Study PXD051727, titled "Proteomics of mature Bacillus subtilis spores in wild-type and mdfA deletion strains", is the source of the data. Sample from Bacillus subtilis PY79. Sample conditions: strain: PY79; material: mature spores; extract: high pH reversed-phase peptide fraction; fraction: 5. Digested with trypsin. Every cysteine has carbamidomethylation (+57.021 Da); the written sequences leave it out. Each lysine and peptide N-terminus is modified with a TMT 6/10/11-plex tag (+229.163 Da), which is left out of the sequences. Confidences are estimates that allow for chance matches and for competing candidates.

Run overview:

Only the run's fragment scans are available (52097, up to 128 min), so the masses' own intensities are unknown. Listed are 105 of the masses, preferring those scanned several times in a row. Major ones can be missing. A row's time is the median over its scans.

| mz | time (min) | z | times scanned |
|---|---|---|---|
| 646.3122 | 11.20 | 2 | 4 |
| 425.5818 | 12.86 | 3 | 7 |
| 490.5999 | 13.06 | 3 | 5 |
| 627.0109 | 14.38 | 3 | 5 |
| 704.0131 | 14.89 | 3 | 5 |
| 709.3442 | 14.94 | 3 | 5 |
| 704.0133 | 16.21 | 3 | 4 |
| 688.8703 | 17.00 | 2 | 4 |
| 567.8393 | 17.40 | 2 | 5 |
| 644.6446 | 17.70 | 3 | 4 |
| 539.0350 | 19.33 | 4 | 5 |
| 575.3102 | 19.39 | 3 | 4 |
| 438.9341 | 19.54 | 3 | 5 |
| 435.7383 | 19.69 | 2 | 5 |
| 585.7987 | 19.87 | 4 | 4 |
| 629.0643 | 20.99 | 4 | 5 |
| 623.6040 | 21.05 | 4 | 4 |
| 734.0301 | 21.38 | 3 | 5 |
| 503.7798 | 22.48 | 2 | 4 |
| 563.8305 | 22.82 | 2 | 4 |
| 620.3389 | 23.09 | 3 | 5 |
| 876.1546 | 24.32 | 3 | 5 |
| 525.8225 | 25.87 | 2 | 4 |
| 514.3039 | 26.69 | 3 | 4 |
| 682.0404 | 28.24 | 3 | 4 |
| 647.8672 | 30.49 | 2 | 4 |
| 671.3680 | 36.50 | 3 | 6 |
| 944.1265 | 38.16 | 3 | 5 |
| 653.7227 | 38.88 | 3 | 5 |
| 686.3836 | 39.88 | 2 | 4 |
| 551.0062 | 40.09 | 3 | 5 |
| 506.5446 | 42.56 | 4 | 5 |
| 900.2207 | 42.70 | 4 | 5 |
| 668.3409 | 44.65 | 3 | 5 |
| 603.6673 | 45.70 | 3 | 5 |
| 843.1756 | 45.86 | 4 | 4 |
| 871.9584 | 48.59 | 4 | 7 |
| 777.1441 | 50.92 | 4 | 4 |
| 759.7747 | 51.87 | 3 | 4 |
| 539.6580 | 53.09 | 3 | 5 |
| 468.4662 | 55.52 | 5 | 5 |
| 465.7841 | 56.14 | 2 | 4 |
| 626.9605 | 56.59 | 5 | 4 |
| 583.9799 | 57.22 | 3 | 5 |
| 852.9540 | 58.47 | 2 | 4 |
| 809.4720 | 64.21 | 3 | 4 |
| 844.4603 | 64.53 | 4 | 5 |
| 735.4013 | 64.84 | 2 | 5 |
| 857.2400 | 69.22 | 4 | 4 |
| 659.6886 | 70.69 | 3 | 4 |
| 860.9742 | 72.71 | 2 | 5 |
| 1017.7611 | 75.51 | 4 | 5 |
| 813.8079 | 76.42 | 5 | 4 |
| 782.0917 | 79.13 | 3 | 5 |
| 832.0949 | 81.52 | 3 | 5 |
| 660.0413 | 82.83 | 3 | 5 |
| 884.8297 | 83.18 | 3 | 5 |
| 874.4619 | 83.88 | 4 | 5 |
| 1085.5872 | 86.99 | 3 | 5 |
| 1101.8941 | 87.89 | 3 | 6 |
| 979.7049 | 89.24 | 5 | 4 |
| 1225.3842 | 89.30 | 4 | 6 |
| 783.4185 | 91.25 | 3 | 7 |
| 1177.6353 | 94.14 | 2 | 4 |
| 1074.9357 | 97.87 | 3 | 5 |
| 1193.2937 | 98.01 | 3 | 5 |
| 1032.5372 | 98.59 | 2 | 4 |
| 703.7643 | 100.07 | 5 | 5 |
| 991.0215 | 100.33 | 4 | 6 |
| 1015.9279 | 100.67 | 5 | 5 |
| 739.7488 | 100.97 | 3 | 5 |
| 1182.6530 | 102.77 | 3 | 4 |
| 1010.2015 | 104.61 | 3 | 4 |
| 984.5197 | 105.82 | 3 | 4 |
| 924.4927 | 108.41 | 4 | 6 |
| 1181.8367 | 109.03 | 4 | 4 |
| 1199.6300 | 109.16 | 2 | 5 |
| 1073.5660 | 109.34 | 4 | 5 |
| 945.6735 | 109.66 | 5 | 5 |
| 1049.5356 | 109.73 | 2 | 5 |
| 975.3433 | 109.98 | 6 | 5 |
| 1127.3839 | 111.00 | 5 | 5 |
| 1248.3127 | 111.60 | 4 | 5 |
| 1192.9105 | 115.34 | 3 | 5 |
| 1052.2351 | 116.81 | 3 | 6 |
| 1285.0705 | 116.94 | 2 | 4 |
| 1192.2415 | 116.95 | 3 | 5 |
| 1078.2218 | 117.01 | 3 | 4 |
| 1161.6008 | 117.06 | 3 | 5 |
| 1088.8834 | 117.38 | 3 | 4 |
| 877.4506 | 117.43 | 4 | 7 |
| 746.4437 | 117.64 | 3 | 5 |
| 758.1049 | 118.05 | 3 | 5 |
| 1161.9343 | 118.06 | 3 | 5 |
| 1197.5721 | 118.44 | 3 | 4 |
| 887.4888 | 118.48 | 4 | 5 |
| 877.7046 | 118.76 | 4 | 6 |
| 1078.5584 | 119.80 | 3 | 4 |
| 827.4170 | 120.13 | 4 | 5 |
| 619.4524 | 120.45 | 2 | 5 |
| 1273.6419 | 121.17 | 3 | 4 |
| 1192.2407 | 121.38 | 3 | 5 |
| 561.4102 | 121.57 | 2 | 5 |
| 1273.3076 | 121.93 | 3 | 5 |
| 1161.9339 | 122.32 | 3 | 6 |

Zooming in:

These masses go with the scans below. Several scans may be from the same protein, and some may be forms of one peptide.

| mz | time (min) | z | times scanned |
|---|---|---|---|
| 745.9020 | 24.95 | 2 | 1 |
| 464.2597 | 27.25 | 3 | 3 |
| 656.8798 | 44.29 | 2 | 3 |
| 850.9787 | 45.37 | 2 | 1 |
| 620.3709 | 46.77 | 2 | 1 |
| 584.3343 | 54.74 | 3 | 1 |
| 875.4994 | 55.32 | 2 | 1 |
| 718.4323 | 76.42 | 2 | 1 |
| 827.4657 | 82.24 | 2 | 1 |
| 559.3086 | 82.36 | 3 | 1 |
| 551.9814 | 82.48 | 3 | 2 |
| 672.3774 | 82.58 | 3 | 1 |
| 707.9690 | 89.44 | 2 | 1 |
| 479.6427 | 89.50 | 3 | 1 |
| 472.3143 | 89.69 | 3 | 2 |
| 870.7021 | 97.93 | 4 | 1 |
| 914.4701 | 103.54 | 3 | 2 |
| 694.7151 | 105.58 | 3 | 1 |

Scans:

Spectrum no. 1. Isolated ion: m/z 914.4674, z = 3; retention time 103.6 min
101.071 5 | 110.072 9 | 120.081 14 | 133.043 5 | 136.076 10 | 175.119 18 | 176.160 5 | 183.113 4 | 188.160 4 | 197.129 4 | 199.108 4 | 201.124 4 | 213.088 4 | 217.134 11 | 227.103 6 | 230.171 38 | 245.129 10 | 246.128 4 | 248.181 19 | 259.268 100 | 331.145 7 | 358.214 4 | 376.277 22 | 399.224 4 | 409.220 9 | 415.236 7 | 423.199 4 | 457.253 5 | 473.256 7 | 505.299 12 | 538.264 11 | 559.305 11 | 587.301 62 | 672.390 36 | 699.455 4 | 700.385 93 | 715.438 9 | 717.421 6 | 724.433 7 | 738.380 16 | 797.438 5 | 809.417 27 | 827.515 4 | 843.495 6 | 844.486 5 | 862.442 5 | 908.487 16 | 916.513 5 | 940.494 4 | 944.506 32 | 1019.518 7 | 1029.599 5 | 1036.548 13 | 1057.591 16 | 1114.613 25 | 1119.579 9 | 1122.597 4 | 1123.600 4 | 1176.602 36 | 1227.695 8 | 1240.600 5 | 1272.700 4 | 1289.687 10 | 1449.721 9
Fragment ions:
imm(Q)	101.071
imm(F)	120.081
imm(C(cam))	133.043
imm(Y)	136.076
y1	175.119
int. SI-18	183.113
int. SI	201.124
int. PF-28	217.134
tag ion	230.171
int. PF	245.129
int. GIC	331.145
int. IPF	358.214
y3	409.220
int. PFLG	415.236
b2	473.256
y4	538.264
a3	559.305
b3	587.301
a4	672.390
b4	700.385
y6	738.380
b5	797.438
y7	809.417
y8	908.487
a6	916.513
b6	944.506
y9-17	1019.518
a7	1029.599
y9	1036.548
b7	1057.591
b8	1114.613
y10-64	1119.579
y11-64	1176.602
b9	1227.695
y11	1240.600
y12-64	1289.687
y13-64	1449.721
Match: ENNIPFLGICLGM(ox)QVASIEYAR with an M+1 precursor - 99%
Protein: CTP synthase (pyrG, P13242)

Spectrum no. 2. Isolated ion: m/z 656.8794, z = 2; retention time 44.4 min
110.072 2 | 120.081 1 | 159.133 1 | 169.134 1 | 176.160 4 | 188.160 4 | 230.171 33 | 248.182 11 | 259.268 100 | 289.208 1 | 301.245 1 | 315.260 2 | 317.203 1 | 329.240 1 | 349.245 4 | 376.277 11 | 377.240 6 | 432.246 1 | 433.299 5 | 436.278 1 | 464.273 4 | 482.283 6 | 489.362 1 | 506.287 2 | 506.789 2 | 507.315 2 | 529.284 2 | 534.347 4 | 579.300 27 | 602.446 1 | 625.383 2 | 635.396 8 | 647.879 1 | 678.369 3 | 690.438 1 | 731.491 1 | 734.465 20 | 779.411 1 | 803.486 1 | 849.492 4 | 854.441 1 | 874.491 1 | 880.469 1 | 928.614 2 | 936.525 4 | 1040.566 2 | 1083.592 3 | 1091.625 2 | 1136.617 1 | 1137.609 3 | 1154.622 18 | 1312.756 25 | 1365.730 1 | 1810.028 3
Fragment ions:
imm(F)	120.081
tag ion	230.171
a1	349.245
y1	376.277
b1	377.240
y2	433.299
a2	436.278
b2	464.273
y3	534.347
b3	579.300
y4	635.396
precursor-18(2+)	647.879
b4	678.369
y5	734.465
b5	779.411
y6	849.492
b6	880.469
y7	936.525
precursor	1312.756
Match: FSN(deam)VTTGK - 99%
Protein: CTP synthase (pyrG, P13242)

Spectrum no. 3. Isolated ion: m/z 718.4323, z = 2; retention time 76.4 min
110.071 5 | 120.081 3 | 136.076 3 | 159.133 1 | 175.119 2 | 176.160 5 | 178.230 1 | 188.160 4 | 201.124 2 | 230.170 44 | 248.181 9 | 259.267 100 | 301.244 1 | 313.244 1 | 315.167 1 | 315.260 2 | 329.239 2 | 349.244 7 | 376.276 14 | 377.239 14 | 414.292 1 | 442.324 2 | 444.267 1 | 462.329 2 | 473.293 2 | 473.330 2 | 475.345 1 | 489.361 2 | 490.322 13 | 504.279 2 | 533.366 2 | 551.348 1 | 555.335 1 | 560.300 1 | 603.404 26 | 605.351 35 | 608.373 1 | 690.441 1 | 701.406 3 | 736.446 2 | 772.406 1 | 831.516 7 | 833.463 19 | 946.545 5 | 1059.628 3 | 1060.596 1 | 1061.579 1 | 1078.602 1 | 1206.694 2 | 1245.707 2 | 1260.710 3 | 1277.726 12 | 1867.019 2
Fragment ions:
imm(F)	120.081
tag ion	230.170
a1	349.244
y1	376.276
b1	377.239
a2	462.329
y2-17	473.293
b2	490.322
y3	603.404
b3	605.351
y4-17	701.406
y5	831.516
b5	833.463
b6	946.545
y7	1059.628
b7	1060.596
Match: FIDIN(deam)LNK - 99%
Protein: CTP synthase (pyrG, P13242)

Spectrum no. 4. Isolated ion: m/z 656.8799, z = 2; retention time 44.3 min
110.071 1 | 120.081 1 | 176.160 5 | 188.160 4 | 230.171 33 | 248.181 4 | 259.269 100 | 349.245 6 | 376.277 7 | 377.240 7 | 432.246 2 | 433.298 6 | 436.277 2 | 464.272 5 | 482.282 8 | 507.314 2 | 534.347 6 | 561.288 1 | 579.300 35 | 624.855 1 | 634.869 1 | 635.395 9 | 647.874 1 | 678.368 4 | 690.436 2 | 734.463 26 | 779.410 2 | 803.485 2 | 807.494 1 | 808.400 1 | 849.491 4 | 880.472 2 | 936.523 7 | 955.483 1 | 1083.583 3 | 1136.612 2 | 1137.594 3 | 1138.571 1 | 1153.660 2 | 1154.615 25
The same precursor as scan 2 and at about the same time. Recurring here: scan 2's b6, y1, y2, y3, y4, y5, y6 and y7.
Fragment ions:
imm(F)	120.081
tag ion	230.171
a1	349.245
y1	376.277
b1	377.240
y2	433.298
a2	436.277
b2	464.272
y3	534.347
b3-18	561.288
b3	579.300
y4	635.395
precursor-18(2+)	647.874
b4	678.368
y5	734.463
b5	779.410
y6	849.491
b6	880.472
y7	936.523
Match: FSN(deam)VTTGK - 99%
Protein: CTP synthase (pyrG, P13242)

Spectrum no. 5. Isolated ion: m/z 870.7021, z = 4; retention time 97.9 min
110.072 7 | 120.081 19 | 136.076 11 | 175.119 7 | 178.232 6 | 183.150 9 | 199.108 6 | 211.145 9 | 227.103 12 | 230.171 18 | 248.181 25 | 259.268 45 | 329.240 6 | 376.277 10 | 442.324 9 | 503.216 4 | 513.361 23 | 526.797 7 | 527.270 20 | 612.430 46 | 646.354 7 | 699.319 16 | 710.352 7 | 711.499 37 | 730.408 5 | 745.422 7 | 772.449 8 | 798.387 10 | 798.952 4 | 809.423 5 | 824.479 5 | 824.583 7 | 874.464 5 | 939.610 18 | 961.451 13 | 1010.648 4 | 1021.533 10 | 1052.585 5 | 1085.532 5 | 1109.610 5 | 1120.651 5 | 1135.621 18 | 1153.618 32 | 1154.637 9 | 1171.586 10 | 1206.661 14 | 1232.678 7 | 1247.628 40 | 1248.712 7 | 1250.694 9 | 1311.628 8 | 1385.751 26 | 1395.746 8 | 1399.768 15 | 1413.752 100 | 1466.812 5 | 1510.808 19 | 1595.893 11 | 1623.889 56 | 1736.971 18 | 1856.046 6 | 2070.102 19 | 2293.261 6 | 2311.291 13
Fragment ions:
imm(H)	110.072
imm(F)	120.081
imm(Y)	136.076
y1	175.119
int. PL-28	183.150
int. TP	199.108
int. PL	211.145
int. PE	227.103
tag ion	230.171
int. PEFE	503.216
b7(2+)	526.797
y6-64	646.354
y6	710.352
y7-64	745.422
y7	809.423
b5	824.479
y8-64	874.464
y9-64	1021.533
b7	1052.585
y9	1085.532
b8-18	1135.621
b9-18	1232.678
y11-64	1247.628
b9	1250.694
y11	1311.628
a10	1385.751
b10-18	1395.746
b10	1413.752
b11	1510.808
a12	1595.893
b12	1623.889
b13	1736.971
b16	2070.102
Match: RPGFHVETPYPLLFADVPEFEVSSTM(ox)IR - 99%
Protein: Nicotinate-nucleotide adenylyltransferase (nadD, P54455)

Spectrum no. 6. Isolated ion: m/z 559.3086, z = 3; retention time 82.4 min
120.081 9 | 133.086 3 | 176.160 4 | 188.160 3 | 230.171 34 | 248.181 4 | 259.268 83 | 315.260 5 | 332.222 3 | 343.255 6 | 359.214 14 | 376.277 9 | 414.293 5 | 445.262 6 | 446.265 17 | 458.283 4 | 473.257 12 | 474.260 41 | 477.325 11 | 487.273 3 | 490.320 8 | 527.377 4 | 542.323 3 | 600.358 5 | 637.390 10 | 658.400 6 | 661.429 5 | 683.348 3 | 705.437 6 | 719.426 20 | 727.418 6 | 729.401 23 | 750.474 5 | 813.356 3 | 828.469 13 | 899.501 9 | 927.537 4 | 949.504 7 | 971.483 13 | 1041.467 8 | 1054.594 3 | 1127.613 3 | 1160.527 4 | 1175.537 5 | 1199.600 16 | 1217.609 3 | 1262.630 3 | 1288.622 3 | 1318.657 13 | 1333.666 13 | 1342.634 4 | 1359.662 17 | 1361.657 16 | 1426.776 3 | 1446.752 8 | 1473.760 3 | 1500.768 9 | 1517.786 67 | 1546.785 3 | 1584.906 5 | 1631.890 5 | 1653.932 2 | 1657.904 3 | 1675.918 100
Fragment ions:
imm(F)	120.081
tag ion	230.171
a1	315.260
b1	343.255
y1	376.277
b2	414.293
y2	477.325
b3	527.377
y4	705.437
b6	971.483
b8	1199.600
y8	1262.630
y9	1333.666
precursor	1675.918
Match: IALFCDIDTK with a sodium ion in place of a proton (+21.982 Da) (unlocalised) - 40%
Protein: CTP synthase (pyrG, P13242), if the peptide is right

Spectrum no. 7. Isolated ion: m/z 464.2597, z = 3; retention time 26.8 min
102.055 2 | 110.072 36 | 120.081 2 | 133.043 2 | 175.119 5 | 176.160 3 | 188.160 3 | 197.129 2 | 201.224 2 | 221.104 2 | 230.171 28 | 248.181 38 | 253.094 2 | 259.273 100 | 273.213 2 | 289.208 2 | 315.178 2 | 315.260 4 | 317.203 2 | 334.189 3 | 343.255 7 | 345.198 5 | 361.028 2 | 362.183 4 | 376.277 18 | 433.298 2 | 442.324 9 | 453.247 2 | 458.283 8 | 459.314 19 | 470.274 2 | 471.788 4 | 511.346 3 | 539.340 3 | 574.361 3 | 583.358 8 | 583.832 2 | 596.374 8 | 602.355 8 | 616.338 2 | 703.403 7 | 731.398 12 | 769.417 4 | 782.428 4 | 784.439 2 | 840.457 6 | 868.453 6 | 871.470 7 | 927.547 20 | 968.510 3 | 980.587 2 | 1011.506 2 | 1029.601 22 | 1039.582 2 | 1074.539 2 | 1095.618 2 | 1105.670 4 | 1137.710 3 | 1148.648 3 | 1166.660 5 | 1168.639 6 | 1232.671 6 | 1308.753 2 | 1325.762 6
Fragment ions:
imm(E)	102.055
imm(H)	110.072
imm(C(cam))	133.043
tag ion	230.171
a1	315.260
b1	343.255
y1	376.277
b2	442.324
y2-64	459.314
a3	574.361
y3-64	596.374
b3	602.355
a4	703.403
b4	731.398
a5	840.457
b5	868.453
Match: LVCEHM(ox)K - 99%
Protein: CTP synthase (pyrG, P13242)

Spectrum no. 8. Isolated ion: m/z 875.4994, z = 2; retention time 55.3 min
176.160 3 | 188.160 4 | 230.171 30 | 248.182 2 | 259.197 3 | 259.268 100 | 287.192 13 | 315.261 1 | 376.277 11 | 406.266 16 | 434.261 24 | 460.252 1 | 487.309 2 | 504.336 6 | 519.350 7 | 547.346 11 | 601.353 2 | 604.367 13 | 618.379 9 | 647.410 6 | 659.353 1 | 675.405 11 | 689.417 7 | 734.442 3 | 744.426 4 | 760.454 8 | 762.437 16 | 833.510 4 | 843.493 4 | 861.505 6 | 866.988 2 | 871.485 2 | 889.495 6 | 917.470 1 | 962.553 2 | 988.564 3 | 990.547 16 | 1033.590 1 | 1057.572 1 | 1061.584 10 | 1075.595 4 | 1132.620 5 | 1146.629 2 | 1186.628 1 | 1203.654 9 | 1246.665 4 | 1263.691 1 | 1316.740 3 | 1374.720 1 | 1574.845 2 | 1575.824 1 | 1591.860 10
Fragment ions:
tag ion	230.171
a1	259.197
b1	287.192
y1	376.277
a2	406.266
b2	434.261
y2-17	487.309
y2	504.336
a3	519.350
b3	547.346
y3-17	601.353
b4	604.367
y3	618.379
a5	647.410
b5	675.405
y4	689.417
a6	734.442
b6-18	744.426
y5	760.454
b6	762.437
a7	833.510
b7-18	843.493
b7	861.505
precursor-17(2+)	866.988
y6-18	871.485
y6	889.495
a8	962.553
y7	988.564
b8	990.547
a9	1033.590
b9	1061.584
y8	1075.595
b10	1132.620
y9	1146.629
y10-17	1186.628
y10	1203.654
b11	1246.665
y11	1316.740
b12	1374.720
Match: GFIGASVEAANQK - 99%
Protein: CTP synthase (pyrG, P13242)

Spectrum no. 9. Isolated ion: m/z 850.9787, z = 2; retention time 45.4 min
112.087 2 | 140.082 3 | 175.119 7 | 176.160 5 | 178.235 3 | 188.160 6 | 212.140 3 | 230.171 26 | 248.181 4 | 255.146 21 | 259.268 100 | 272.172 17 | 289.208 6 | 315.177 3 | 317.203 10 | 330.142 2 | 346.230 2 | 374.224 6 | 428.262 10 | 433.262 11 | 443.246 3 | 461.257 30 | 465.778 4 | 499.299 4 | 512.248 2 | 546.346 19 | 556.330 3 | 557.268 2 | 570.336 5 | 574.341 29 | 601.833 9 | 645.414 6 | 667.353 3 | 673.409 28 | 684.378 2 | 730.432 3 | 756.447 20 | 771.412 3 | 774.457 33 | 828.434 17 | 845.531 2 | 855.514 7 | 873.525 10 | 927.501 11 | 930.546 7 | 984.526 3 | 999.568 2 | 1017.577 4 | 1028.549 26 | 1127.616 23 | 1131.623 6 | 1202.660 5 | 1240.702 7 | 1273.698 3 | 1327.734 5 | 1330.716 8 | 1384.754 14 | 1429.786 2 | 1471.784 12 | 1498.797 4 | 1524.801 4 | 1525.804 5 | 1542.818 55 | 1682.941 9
Fragment ions:
imm(R-17)	112.087
y1	175.119
tag ion	230.171
y2-17	255.146
y2	272.172
a1	289.208
b1	317.203
int. GSNA	330.142
a2	346.230
b2	374.224
y4	428.262
a3	433.262
b3-18	443.246
b3	461.257
y5	499.299
a4	546.346
b4-18	556.330
y6	570.336
b4	574.341
a5	645.414
y7-17	667.353
b5	673.409
y7	684.378
b6-18	756.447
y8	771.412
b6	774.457
y9	828.434
a7	845.531
b7-18	855.514
b7	873.525
y10	927.501
b8	930.546
b9-18	999.568
b9	1017.577
y11	1028.549
y12	1127.616
b10	1131.623
b11	1202.660
y13	1240.702
b12	1273.698
y14	1327.734
b13	1330.716
y15	1384.754
b14	1429.786
Match: SGSIVTVGSNAAGVPR - 99%
Protein: 2,3-dihydro-2,3-dihydroxybenzoate dehydrogenase (dhbA, P39071)

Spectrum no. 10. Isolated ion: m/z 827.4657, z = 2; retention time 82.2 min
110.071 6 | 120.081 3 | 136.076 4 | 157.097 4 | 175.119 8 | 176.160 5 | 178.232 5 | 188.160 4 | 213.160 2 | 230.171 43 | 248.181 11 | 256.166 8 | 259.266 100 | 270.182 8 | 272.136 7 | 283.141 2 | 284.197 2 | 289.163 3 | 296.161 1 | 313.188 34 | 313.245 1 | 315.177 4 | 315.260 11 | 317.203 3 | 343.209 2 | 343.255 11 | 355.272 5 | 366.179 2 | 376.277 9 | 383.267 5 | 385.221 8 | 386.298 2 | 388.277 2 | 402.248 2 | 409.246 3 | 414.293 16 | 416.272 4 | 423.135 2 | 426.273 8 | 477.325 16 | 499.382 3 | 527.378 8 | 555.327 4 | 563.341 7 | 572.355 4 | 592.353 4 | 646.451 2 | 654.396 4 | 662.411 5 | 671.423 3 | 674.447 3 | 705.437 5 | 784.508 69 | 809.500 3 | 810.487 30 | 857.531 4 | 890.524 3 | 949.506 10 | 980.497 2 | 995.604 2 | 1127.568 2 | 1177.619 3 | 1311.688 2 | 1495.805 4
Fragment ions:
imm(F)	120.081
tag ion	230.171
a1	315.260
b1	343.255
y1	376.277
a2	386.298
b2	414.293
y2	477.325
a3	499.382
b3	527.378
y3	592.353
a4	646.451
b4	674.447
y4	705.437
b6	949.506
y6	980.497
y7	1127.568
b8	1177.619
y9	1311.688
Match: IALFCDIDTK - 99%
Protein: CTP synthase (pyrG, P13242)

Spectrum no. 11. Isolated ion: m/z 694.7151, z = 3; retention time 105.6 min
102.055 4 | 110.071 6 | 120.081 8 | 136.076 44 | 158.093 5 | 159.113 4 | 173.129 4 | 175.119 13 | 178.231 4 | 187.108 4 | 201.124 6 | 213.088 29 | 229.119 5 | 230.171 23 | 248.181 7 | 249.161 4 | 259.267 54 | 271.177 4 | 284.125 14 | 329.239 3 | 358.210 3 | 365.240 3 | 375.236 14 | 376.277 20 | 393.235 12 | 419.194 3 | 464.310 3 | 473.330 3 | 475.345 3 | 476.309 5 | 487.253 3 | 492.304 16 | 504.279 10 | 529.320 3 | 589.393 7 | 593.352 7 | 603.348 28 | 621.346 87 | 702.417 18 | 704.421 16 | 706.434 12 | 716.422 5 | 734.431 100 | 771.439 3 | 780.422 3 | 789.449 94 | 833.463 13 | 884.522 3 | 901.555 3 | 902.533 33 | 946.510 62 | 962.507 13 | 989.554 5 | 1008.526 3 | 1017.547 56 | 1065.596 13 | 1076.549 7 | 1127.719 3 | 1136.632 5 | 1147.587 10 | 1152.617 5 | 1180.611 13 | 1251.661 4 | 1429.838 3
Fragment ions:
imm(E)	102.055
imm(Y)	136.076
y1-17	158.093
int. SV-28	159.113
int. IS-28	173.129
y1	175.119
int. SV	187.108
int. IS	201.124
int. PD	213.088
int. VE	229.119
tag ion	230.171
y2-17	271.177
int. PDA	284.125
y3-17	358.210
a1	365.240
y3	375.236
b1	393.235
a2	464.310
y4-17	487.253
b2	492.304
y4	504.279
a3	593.352
y5	603.348
b3	621.346
y6	702.417
a4	706.434
b4-18	716.422
b4	734.431
y7-18	771.439
y7	789.449
y8-18	884.522
y8	902.533
b6	946.510
a7	989.554
b7	1017.547
y9	1065.596
y10	1136.632
a8	1152.617
b8	1180.611
y11	1251.661
Match: YVELPDAYISVVESLR - 99%
Protein: CTP synthase (pyrG, P13242)

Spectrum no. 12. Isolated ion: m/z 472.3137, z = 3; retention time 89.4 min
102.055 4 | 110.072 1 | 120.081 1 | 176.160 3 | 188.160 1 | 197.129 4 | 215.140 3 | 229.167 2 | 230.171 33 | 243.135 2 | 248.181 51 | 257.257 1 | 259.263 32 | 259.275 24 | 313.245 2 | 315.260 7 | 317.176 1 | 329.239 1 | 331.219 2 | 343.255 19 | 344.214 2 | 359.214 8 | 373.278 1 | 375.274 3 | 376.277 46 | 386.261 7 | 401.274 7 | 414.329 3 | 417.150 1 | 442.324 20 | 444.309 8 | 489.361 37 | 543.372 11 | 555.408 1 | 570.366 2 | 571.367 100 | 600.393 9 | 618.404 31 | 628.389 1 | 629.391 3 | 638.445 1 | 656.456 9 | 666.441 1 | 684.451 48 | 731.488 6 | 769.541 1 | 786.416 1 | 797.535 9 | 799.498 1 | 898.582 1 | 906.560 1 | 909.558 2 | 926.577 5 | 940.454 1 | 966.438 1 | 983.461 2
Fragment ions:
imm(E)	102.055
int. EI-28	215.140
tag ion	230.171
int. EI	243.135
a1	315.260
b1	343.255
y1	376.277
a2	414.329
b2	442.324
y2	489.361
a3	543.372
b3	571.367
y3-18	600.393
y3	618.404
a4	656.456
b4-18	666.441
b4	684.451
y4	731.488
a5	769.541
b5	797.535
a6	898.582
b6	926.577
Match: LVEIIELK - 99%
Protein: CTP synthase (pyrG, P13242)

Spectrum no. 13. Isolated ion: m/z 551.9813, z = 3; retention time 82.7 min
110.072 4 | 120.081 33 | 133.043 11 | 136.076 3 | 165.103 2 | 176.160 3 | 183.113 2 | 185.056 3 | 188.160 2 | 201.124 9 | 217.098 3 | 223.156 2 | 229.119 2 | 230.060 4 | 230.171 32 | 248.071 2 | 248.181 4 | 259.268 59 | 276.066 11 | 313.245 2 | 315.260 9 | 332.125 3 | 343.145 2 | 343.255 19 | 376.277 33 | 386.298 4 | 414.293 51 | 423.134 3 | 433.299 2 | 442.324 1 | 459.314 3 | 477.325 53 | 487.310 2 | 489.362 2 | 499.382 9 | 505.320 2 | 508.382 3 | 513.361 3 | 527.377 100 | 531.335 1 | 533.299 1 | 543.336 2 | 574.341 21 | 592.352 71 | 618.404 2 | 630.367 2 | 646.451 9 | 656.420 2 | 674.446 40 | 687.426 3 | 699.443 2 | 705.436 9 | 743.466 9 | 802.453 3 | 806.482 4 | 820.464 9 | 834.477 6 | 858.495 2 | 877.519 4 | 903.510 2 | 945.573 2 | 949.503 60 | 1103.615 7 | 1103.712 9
Same neutral mass as scan 10, in a different charge state and at about the same time. Recurring here: scan 10's b2, b3, b4, b6, y1, y2, y3 and y4.
Fragment ions:
imm(F)	120.081
imm(C(cam))	133.043
int. DI-28	201.124
int. DI	229.119
tag ion	230.171
int. CD-28	248.071
int. CD	276.066
a1	315.260
b1	343.255
y1	376.277
a2	386.298
b2	414.293
int. FCD	423.134
y2-18	459.314
y2	477.325
a3	499.382
b3	527.377
y3-18	574.341
y3	592.352
a4	646.451
b4	674.446
y4-18	687.426
y4	705.436
y5-18	802.453
a5	806.482
y5	820.464
b5	834.477
b6	949.503
Match: IALFCDIDTK - 99%
Protein: CTP synthase (pyrG, P13242)

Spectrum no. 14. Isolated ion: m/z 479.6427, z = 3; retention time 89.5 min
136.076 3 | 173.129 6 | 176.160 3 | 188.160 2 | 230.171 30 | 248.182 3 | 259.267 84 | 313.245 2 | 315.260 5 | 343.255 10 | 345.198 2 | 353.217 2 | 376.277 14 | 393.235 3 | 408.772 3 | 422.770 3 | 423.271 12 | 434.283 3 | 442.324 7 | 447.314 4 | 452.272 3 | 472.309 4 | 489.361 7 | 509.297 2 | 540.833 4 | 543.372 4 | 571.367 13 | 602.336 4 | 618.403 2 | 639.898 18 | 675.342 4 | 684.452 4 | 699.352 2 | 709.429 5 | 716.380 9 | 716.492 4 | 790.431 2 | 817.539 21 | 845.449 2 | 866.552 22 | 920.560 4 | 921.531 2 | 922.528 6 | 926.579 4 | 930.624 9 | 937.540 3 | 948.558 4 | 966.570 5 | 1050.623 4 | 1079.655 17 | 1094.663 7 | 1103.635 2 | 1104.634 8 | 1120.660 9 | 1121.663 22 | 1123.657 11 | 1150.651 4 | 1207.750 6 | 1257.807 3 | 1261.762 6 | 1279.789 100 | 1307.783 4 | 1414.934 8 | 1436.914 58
Fragment ions:
tag ion	230.171
a1	315.260
b1	343.255
y1	376.277
b2	442.324
y2	489.361
a3	543.372
b3	571.367
b4	684.452
y5	866.552
a6	920.560
b6	948.558
y7	1094.663
precursor	1436.914
Match: LVEIIELK and a sodium ion in place of a proton (+21.982 Da), position not fixed by the fragments - 40%
Protein: CTP synthase (pyrG, P13242), if the peptide is right

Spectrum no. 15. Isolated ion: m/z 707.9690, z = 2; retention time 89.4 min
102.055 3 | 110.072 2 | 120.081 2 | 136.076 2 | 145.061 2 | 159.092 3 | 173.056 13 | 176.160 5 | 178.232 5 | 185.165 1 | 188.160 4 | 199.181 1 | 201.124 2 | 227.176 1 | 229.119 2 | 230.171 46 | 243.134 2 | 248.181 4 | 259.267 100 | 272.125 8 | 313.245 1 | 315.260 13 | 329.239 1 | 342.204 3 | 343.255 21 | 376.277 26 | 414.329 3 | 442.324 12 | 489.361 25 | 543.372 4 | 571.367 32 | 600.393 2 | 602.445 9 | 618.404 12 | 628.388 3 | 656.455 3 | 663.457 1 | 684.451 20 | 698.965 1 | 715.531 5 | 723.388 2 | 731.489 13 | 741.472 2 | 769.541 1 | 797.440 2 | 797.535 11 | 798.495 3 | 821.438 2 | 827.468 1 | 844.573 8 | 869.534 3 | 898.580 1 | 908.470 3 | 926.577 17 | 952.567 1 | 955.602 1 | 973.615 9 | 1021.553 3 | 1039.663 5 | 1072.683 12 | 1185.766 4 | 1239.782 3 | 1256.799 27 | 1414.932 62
Same neutral mass as scan 12, at another charge and at about the same time. Recurring here: that scan's b3, b4, b5, b6, y1, y2, y3 and y4.
Fragment ions:
imm(E)	102.055
int. II-28	199.181
int. VE-28	201.124
int. II	227.176
int. VE	229.119
tag ion	230.171
int. EI	243.134
a1	315.260
int. VEI	342.204
b1	343.255
y1	376.277
a2	414.329
b2	442.324
y2	489.361
a3	543.372
b3	571.367
y3-18	600.393
y3	618.404
a4	656.455
b4	684.451
precursor-18(2+)	698.965
y4	731.489
a5	769.541
b5	797.535
y5	844.573
a6	898.580
b6	926.577
y6-18	955.602
y6	973.615
b7	1039.663
y7	1072.683
precursor	1414.932
Match: LVEIIELK - 99%
Protein: CTP synthase (pyrG, P13242)

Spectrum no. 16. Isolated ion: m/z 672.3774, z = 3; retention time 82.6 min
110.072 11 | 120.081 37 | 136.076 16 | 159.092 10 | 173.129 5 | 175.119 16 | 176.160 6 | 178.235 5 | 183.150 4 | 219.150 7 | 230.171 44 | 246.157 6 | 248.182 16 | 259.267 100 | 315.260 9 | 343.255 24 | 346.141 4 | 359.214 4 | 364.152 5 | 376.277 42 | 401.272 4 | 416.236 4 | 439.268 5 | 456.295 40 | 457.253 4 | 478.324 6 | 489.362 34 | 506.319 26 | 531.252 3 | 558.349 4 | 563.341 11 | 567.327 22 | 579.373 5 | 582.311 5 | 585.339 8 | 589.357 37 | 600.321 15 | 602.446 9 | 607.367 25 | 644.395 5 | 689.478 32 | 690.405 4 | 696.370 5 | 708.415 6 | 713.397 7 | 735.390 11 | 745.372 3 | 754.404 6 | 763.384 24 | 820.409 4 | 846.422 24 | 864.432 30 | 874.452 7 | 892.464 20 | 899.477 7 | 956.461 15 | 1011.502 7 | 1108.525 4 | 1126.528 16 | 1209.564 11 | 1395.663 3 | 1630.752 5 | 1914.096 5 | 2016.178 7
Fragment ions:
imm(F)	120.081
imm(Y)	136.076
tag ion	230.171
int. TFD-18	346.141
b1	359.214
int. TFD	364.152
y1	376.277
b2	416.236
y2	489.362
b4-18	582.311
b4	600.321
y3	602.446
y4	689.478
a5	735.390
b5-18	745.372
b5	763.384
b6-18	846.422
b6	864.432
b7	1011.502
b8-18	1108.525
b8	1126.528
b9-18	1209.564
b11-18	1395.663
Match: EGPSYTFDTVSLLK - 99%
Protein: Nicotinate-nucleotide adenylyltransferase (nadD, P54455)

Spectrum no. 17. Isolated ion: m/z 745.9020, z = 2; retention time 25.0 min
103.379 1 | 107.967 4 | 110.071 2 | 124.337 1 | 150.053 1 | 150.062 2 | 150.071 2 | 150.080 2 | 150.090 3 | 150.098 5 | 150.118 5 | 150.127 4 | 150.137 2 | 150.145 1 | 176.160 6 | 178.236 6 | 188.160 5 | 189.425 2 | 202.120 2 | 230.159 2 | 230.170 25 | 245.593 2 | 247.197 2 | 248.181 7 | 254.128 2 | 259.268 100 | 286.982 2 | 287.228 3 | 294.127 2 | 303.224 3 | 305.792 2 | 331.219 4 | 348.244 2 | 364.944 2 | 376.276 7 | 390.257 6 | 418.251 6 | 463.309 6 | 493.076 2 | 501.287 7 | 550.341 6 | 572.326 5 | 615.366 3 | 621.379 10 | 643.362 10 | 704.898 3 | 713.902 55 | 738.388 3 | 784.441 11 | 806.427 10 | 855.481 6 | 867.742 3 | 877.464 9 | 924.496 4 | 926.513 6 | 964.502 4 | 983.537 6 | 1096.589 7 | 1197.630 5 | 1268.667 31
Fragment ions:
tag ion	230.170
a1	303.224
b1	331.219
y1	376.276
a2	390.257
b2	418.251
y2	463.309
b3-64	501.287
y3	550.341
b4-64	572.326
y4	621.379
b5-64	643.362
precursor-64(2+)	713.902
y5	784.441
b6-64	806.427
y6	855.481
b7-64	877.464
y7	926.513
b8-64	964.502
y9-64	1096.589
Match: TSM(ox)AAYASSK - 99%
Protein: 2,3-dihydro-2,3-dihydroxybenzoate dehydrogenase (dhbA, P39071)

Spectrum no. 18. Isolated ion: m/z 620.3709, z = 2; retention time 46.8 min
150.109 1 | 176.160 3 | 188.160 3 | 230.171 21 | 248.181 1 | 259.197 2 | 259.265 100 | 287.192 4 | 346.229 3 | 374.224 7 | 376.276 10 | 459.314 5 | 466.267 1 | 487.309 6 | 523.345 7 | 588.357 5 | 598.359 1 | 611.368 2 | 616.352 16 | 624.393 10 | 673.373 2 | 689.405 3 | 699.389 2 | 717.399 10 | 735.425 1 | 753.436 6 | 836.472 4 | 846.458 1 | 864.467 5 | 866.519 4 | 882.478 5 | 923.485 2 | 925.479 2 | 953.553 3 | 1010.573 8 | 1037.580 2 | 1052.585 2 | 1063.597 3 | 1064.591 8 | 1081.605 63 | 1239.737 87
Fragment ions:
tag ion	230.171
a1	259.197
b1	287.192
a2	346.229
b2	374.224
y1	376.276
a3	459.314
b3	487.309
y2	523.345
a4	588.357
precursor-18(2+)	611.368
b4	616.352
y3	624.393
a5	689.405
b5-18	699.389
b5	717.399
y4-18	735.425
y4	753.436
a6	836.472
b6-18	846.458
b6	864.467
y5	866.519
y6	953.553
precursor	1239.737
Match: GSLETFK - 99%
Protein: 2,3-dihydro-2,3-dihydroxybenzoate dehydrogenase (dhbA, P39071)

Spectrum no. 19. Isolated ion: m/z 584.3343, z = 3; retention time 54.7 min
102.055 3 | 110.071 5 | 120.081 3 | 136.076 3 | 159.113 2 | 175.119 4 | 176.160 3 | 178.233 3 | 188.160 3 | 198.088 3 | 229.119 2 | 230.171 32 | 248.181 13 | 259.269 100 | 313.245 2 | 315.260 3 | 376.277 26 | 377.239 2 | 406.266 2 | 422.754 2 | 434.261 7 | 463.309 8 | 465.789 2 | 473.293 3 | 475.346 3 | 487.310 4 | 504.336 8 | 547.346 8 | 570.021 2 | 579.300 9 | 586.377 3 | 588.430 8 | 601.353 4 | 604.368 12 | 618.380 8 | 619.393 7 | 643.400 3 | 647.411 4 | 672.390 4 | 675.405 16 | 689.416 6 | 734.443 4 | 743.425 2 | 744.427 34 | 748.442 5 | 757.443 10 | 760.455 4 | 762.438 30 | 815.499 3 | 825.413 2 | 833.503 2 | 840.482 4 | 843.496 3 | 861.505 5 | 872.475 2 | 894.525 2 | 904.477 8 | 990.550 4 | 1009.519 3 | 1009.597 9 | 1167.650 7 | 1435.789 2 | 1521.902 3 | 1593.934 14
Fragment ions:
imm(E)	102.055
imm(F)	120.081
tag ion	230.171
y1	376.277
a2	406.266
b2	434.261
y2-17	487.310
y2	504.336
b3	547.346
y3-17	601.353
b4	604.368
y3	618.380
a5	647.411
y4-17	672.390
b5	675.405
y4	689.416
a6	734.443
y5-17	743.425
b6-18	744.427
y5	760.455
b6	762.438
b7-18	843.496
b7	861.505
y6-17	872.475
b8	990.550
Match: GFIGASVEAANQK with an M+1 precursor - 99%
Protein: CTP synthase (pyrG, P13242)

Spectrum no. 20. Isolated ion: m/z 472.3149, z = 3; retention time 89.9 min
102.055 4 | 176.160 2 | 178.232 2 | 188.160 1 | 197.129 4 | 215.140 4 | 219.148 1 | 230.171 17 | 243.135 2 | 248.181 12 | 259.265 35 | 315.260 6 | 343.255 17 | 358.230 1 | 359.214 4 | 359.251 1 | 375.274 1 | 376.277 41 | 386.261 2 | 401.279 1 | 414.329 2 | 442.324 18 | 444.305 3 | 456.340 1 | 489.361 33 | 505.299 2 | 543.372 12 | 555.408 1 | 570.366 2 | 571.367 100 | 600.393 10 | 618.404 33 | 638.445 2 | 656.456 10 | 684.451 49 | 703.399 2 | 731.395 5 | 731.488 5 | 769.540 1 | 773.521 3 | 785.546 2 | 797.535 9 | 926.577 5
The same neutral mass as scan 15, at another charge. Shared peaks include that scan's b3, b4, b5, b6, y1, y2, y3 and y4.
Fragment ions:
imm(E)	102.055
int. EI-28	215.140
tag ion	230.171
int. EI	243.135
a1	315.260
b1	343.255
y1-17	359.251
y1	376.277
a2	414.329
b2	442.324
y2	489.361
a3	543.372
b3	571.367
y3-18	600.393
y3	618.404
a4	656.456
b4	684.451
y4	731.488
a5	769.540
b5	797.535
b6	926.577
Match: LVEIIELK - 99%
Protein: CTP synthase (pyrG, P13242)

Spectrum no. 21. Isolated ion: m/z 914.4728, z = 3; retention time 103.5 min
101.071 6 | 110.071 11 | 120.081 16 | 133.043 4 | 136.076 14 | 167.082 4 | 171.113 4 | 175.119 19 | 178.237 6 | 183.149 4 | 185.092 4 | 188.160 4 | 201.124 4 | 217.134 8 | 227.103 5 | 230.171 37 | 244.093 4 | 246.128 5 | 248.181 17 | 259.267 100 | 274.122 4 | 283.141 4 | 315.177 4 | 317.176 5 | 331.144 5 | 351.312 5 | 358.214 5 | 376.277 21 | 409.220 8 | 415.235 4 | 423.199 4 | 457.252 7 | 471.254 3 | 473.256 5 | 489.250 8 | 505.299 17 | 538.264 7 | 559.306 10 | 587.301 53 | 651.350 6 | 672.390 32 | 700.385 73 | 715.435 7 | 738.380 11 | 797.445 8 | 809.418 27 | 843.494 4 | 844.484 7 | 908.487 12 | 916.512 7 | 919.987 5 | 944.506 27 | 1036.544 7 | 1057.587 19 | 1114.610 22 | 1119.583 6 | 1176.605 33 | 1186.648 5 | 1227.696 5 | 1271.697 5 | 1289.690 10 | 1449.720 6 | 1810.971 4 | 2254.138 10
Fragment ions:
imm(Q)	101.071
imm(F)	120.081
imm(C(cam))	133.043
imm(Y)	136.076
int. LG	171.113
y1	175.119
int. SI	201.124
tag ion	230.171
int. IC-28	246.128
int. IC	274.122
y5-18(2+)	317.176
int. GIC	331.144
int. IPF	358.214
y3	409.220
int. PFLG	415.235
b2	473.256
y4	538.264
a3	559.306
b3	587.301
y5	651.350
a4	672.390
b4	700.385
y6	738.380
b5	797.445
y7	809.418
y8	908.487
a6	916.512
b6	944.506
y9	1036.544
b7	1057.587
b8	1114.610
y10-64	1119.583
y11-64	1176.605
b9	1227.696
y12-64	1289.690
y13-64	1449.720
Match: ENNIPFLGICLGM(ox)QVASIEYAR with an M+1 precursor - 99%
Protein: CTP synthase (pyrG, P13242)

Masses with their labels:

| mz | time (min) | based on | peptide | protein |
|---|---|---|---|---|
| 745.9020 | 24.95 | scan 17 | TSM(ox)AAYASSK | dhbA |
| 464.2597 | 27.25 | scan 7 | LVCEHM(ox)K | pyrG |
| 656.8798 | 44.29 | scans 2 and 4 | FSN(deam)VTTGK | pyrG |
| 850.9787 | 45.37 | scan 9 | SGSIVTVGSNAAGVPR | dhbA |
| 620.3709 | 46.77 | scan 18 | GSLETFK | dhbA |
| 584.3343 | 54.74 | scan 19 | GFIGASVEAANQK with an M+1 precursor | pyrG |
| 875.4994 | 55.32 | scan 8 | GFIGASVEAANQK | pyrG |
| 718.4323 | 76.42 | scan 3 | FIDIN(deam)LNK | pyrG |
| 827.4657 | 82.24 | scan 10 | IALFCDIDTK | pyrG |
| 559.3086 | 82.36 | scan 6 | IALFCDIDTK, carrying a sodium ion in place of a proton (+21.982 Da) at an undetermined site (only a guess) | pyrG, if the peptide is right |
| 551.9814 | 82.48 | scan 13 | IALFCDIDTK | pyrG |
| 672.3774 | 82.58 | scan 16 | EGPSYTFDTVSLLK | nadD |
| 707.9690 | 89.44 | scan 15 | LVEIIELK | pyrG |
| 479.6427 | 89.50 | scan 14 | LVEIIELK with a sodium ion in place of a proton (+21.982 Da); the site is not settled (only a guess) | pyrG, if the peptide is right |
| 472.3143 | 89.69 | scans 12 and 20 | LVEIIELK | pyrG |
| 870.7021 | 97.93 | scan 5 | RPGFHVETPYPLLFADVPEFEVSSTM(ox)IR | nadD |
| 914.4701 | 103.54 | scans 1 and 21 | ENNIPFLGICLGM(ox)QVASIEYAR with an M+1 precursor | pyrG |
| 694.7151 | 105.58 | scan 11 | YVELPDAYISVVESLR | pyrG |

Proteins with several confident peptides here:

- Scans 1, 2, 3, 4, 7, 8, 10, 11, 12, 13, 15, 19, 20 and 21: 8 peptides of CTP synthase (pyrG, P13242). These scans cover residues 78-93, 225-234, 260-266, 299-314, 372-393, 489-496 and 523-535 of its 535 residues. Scans 6 and 14 may belong here too.
- Scans 5 and 16: 2 peptides of Nicotinate-nucleotide adenylyltransferase (nadD, P54455). These scans cover residues 80-93 and 133-160 of its 189 residues.
- Scans 9, 17 and 18: 3 peptides of 2,3-dihydro-2,3-dihydroxybenzoate dehydrogenase (dhbA, P39071). These scans cover residues 136-161 and 211-217 of its 261 residues.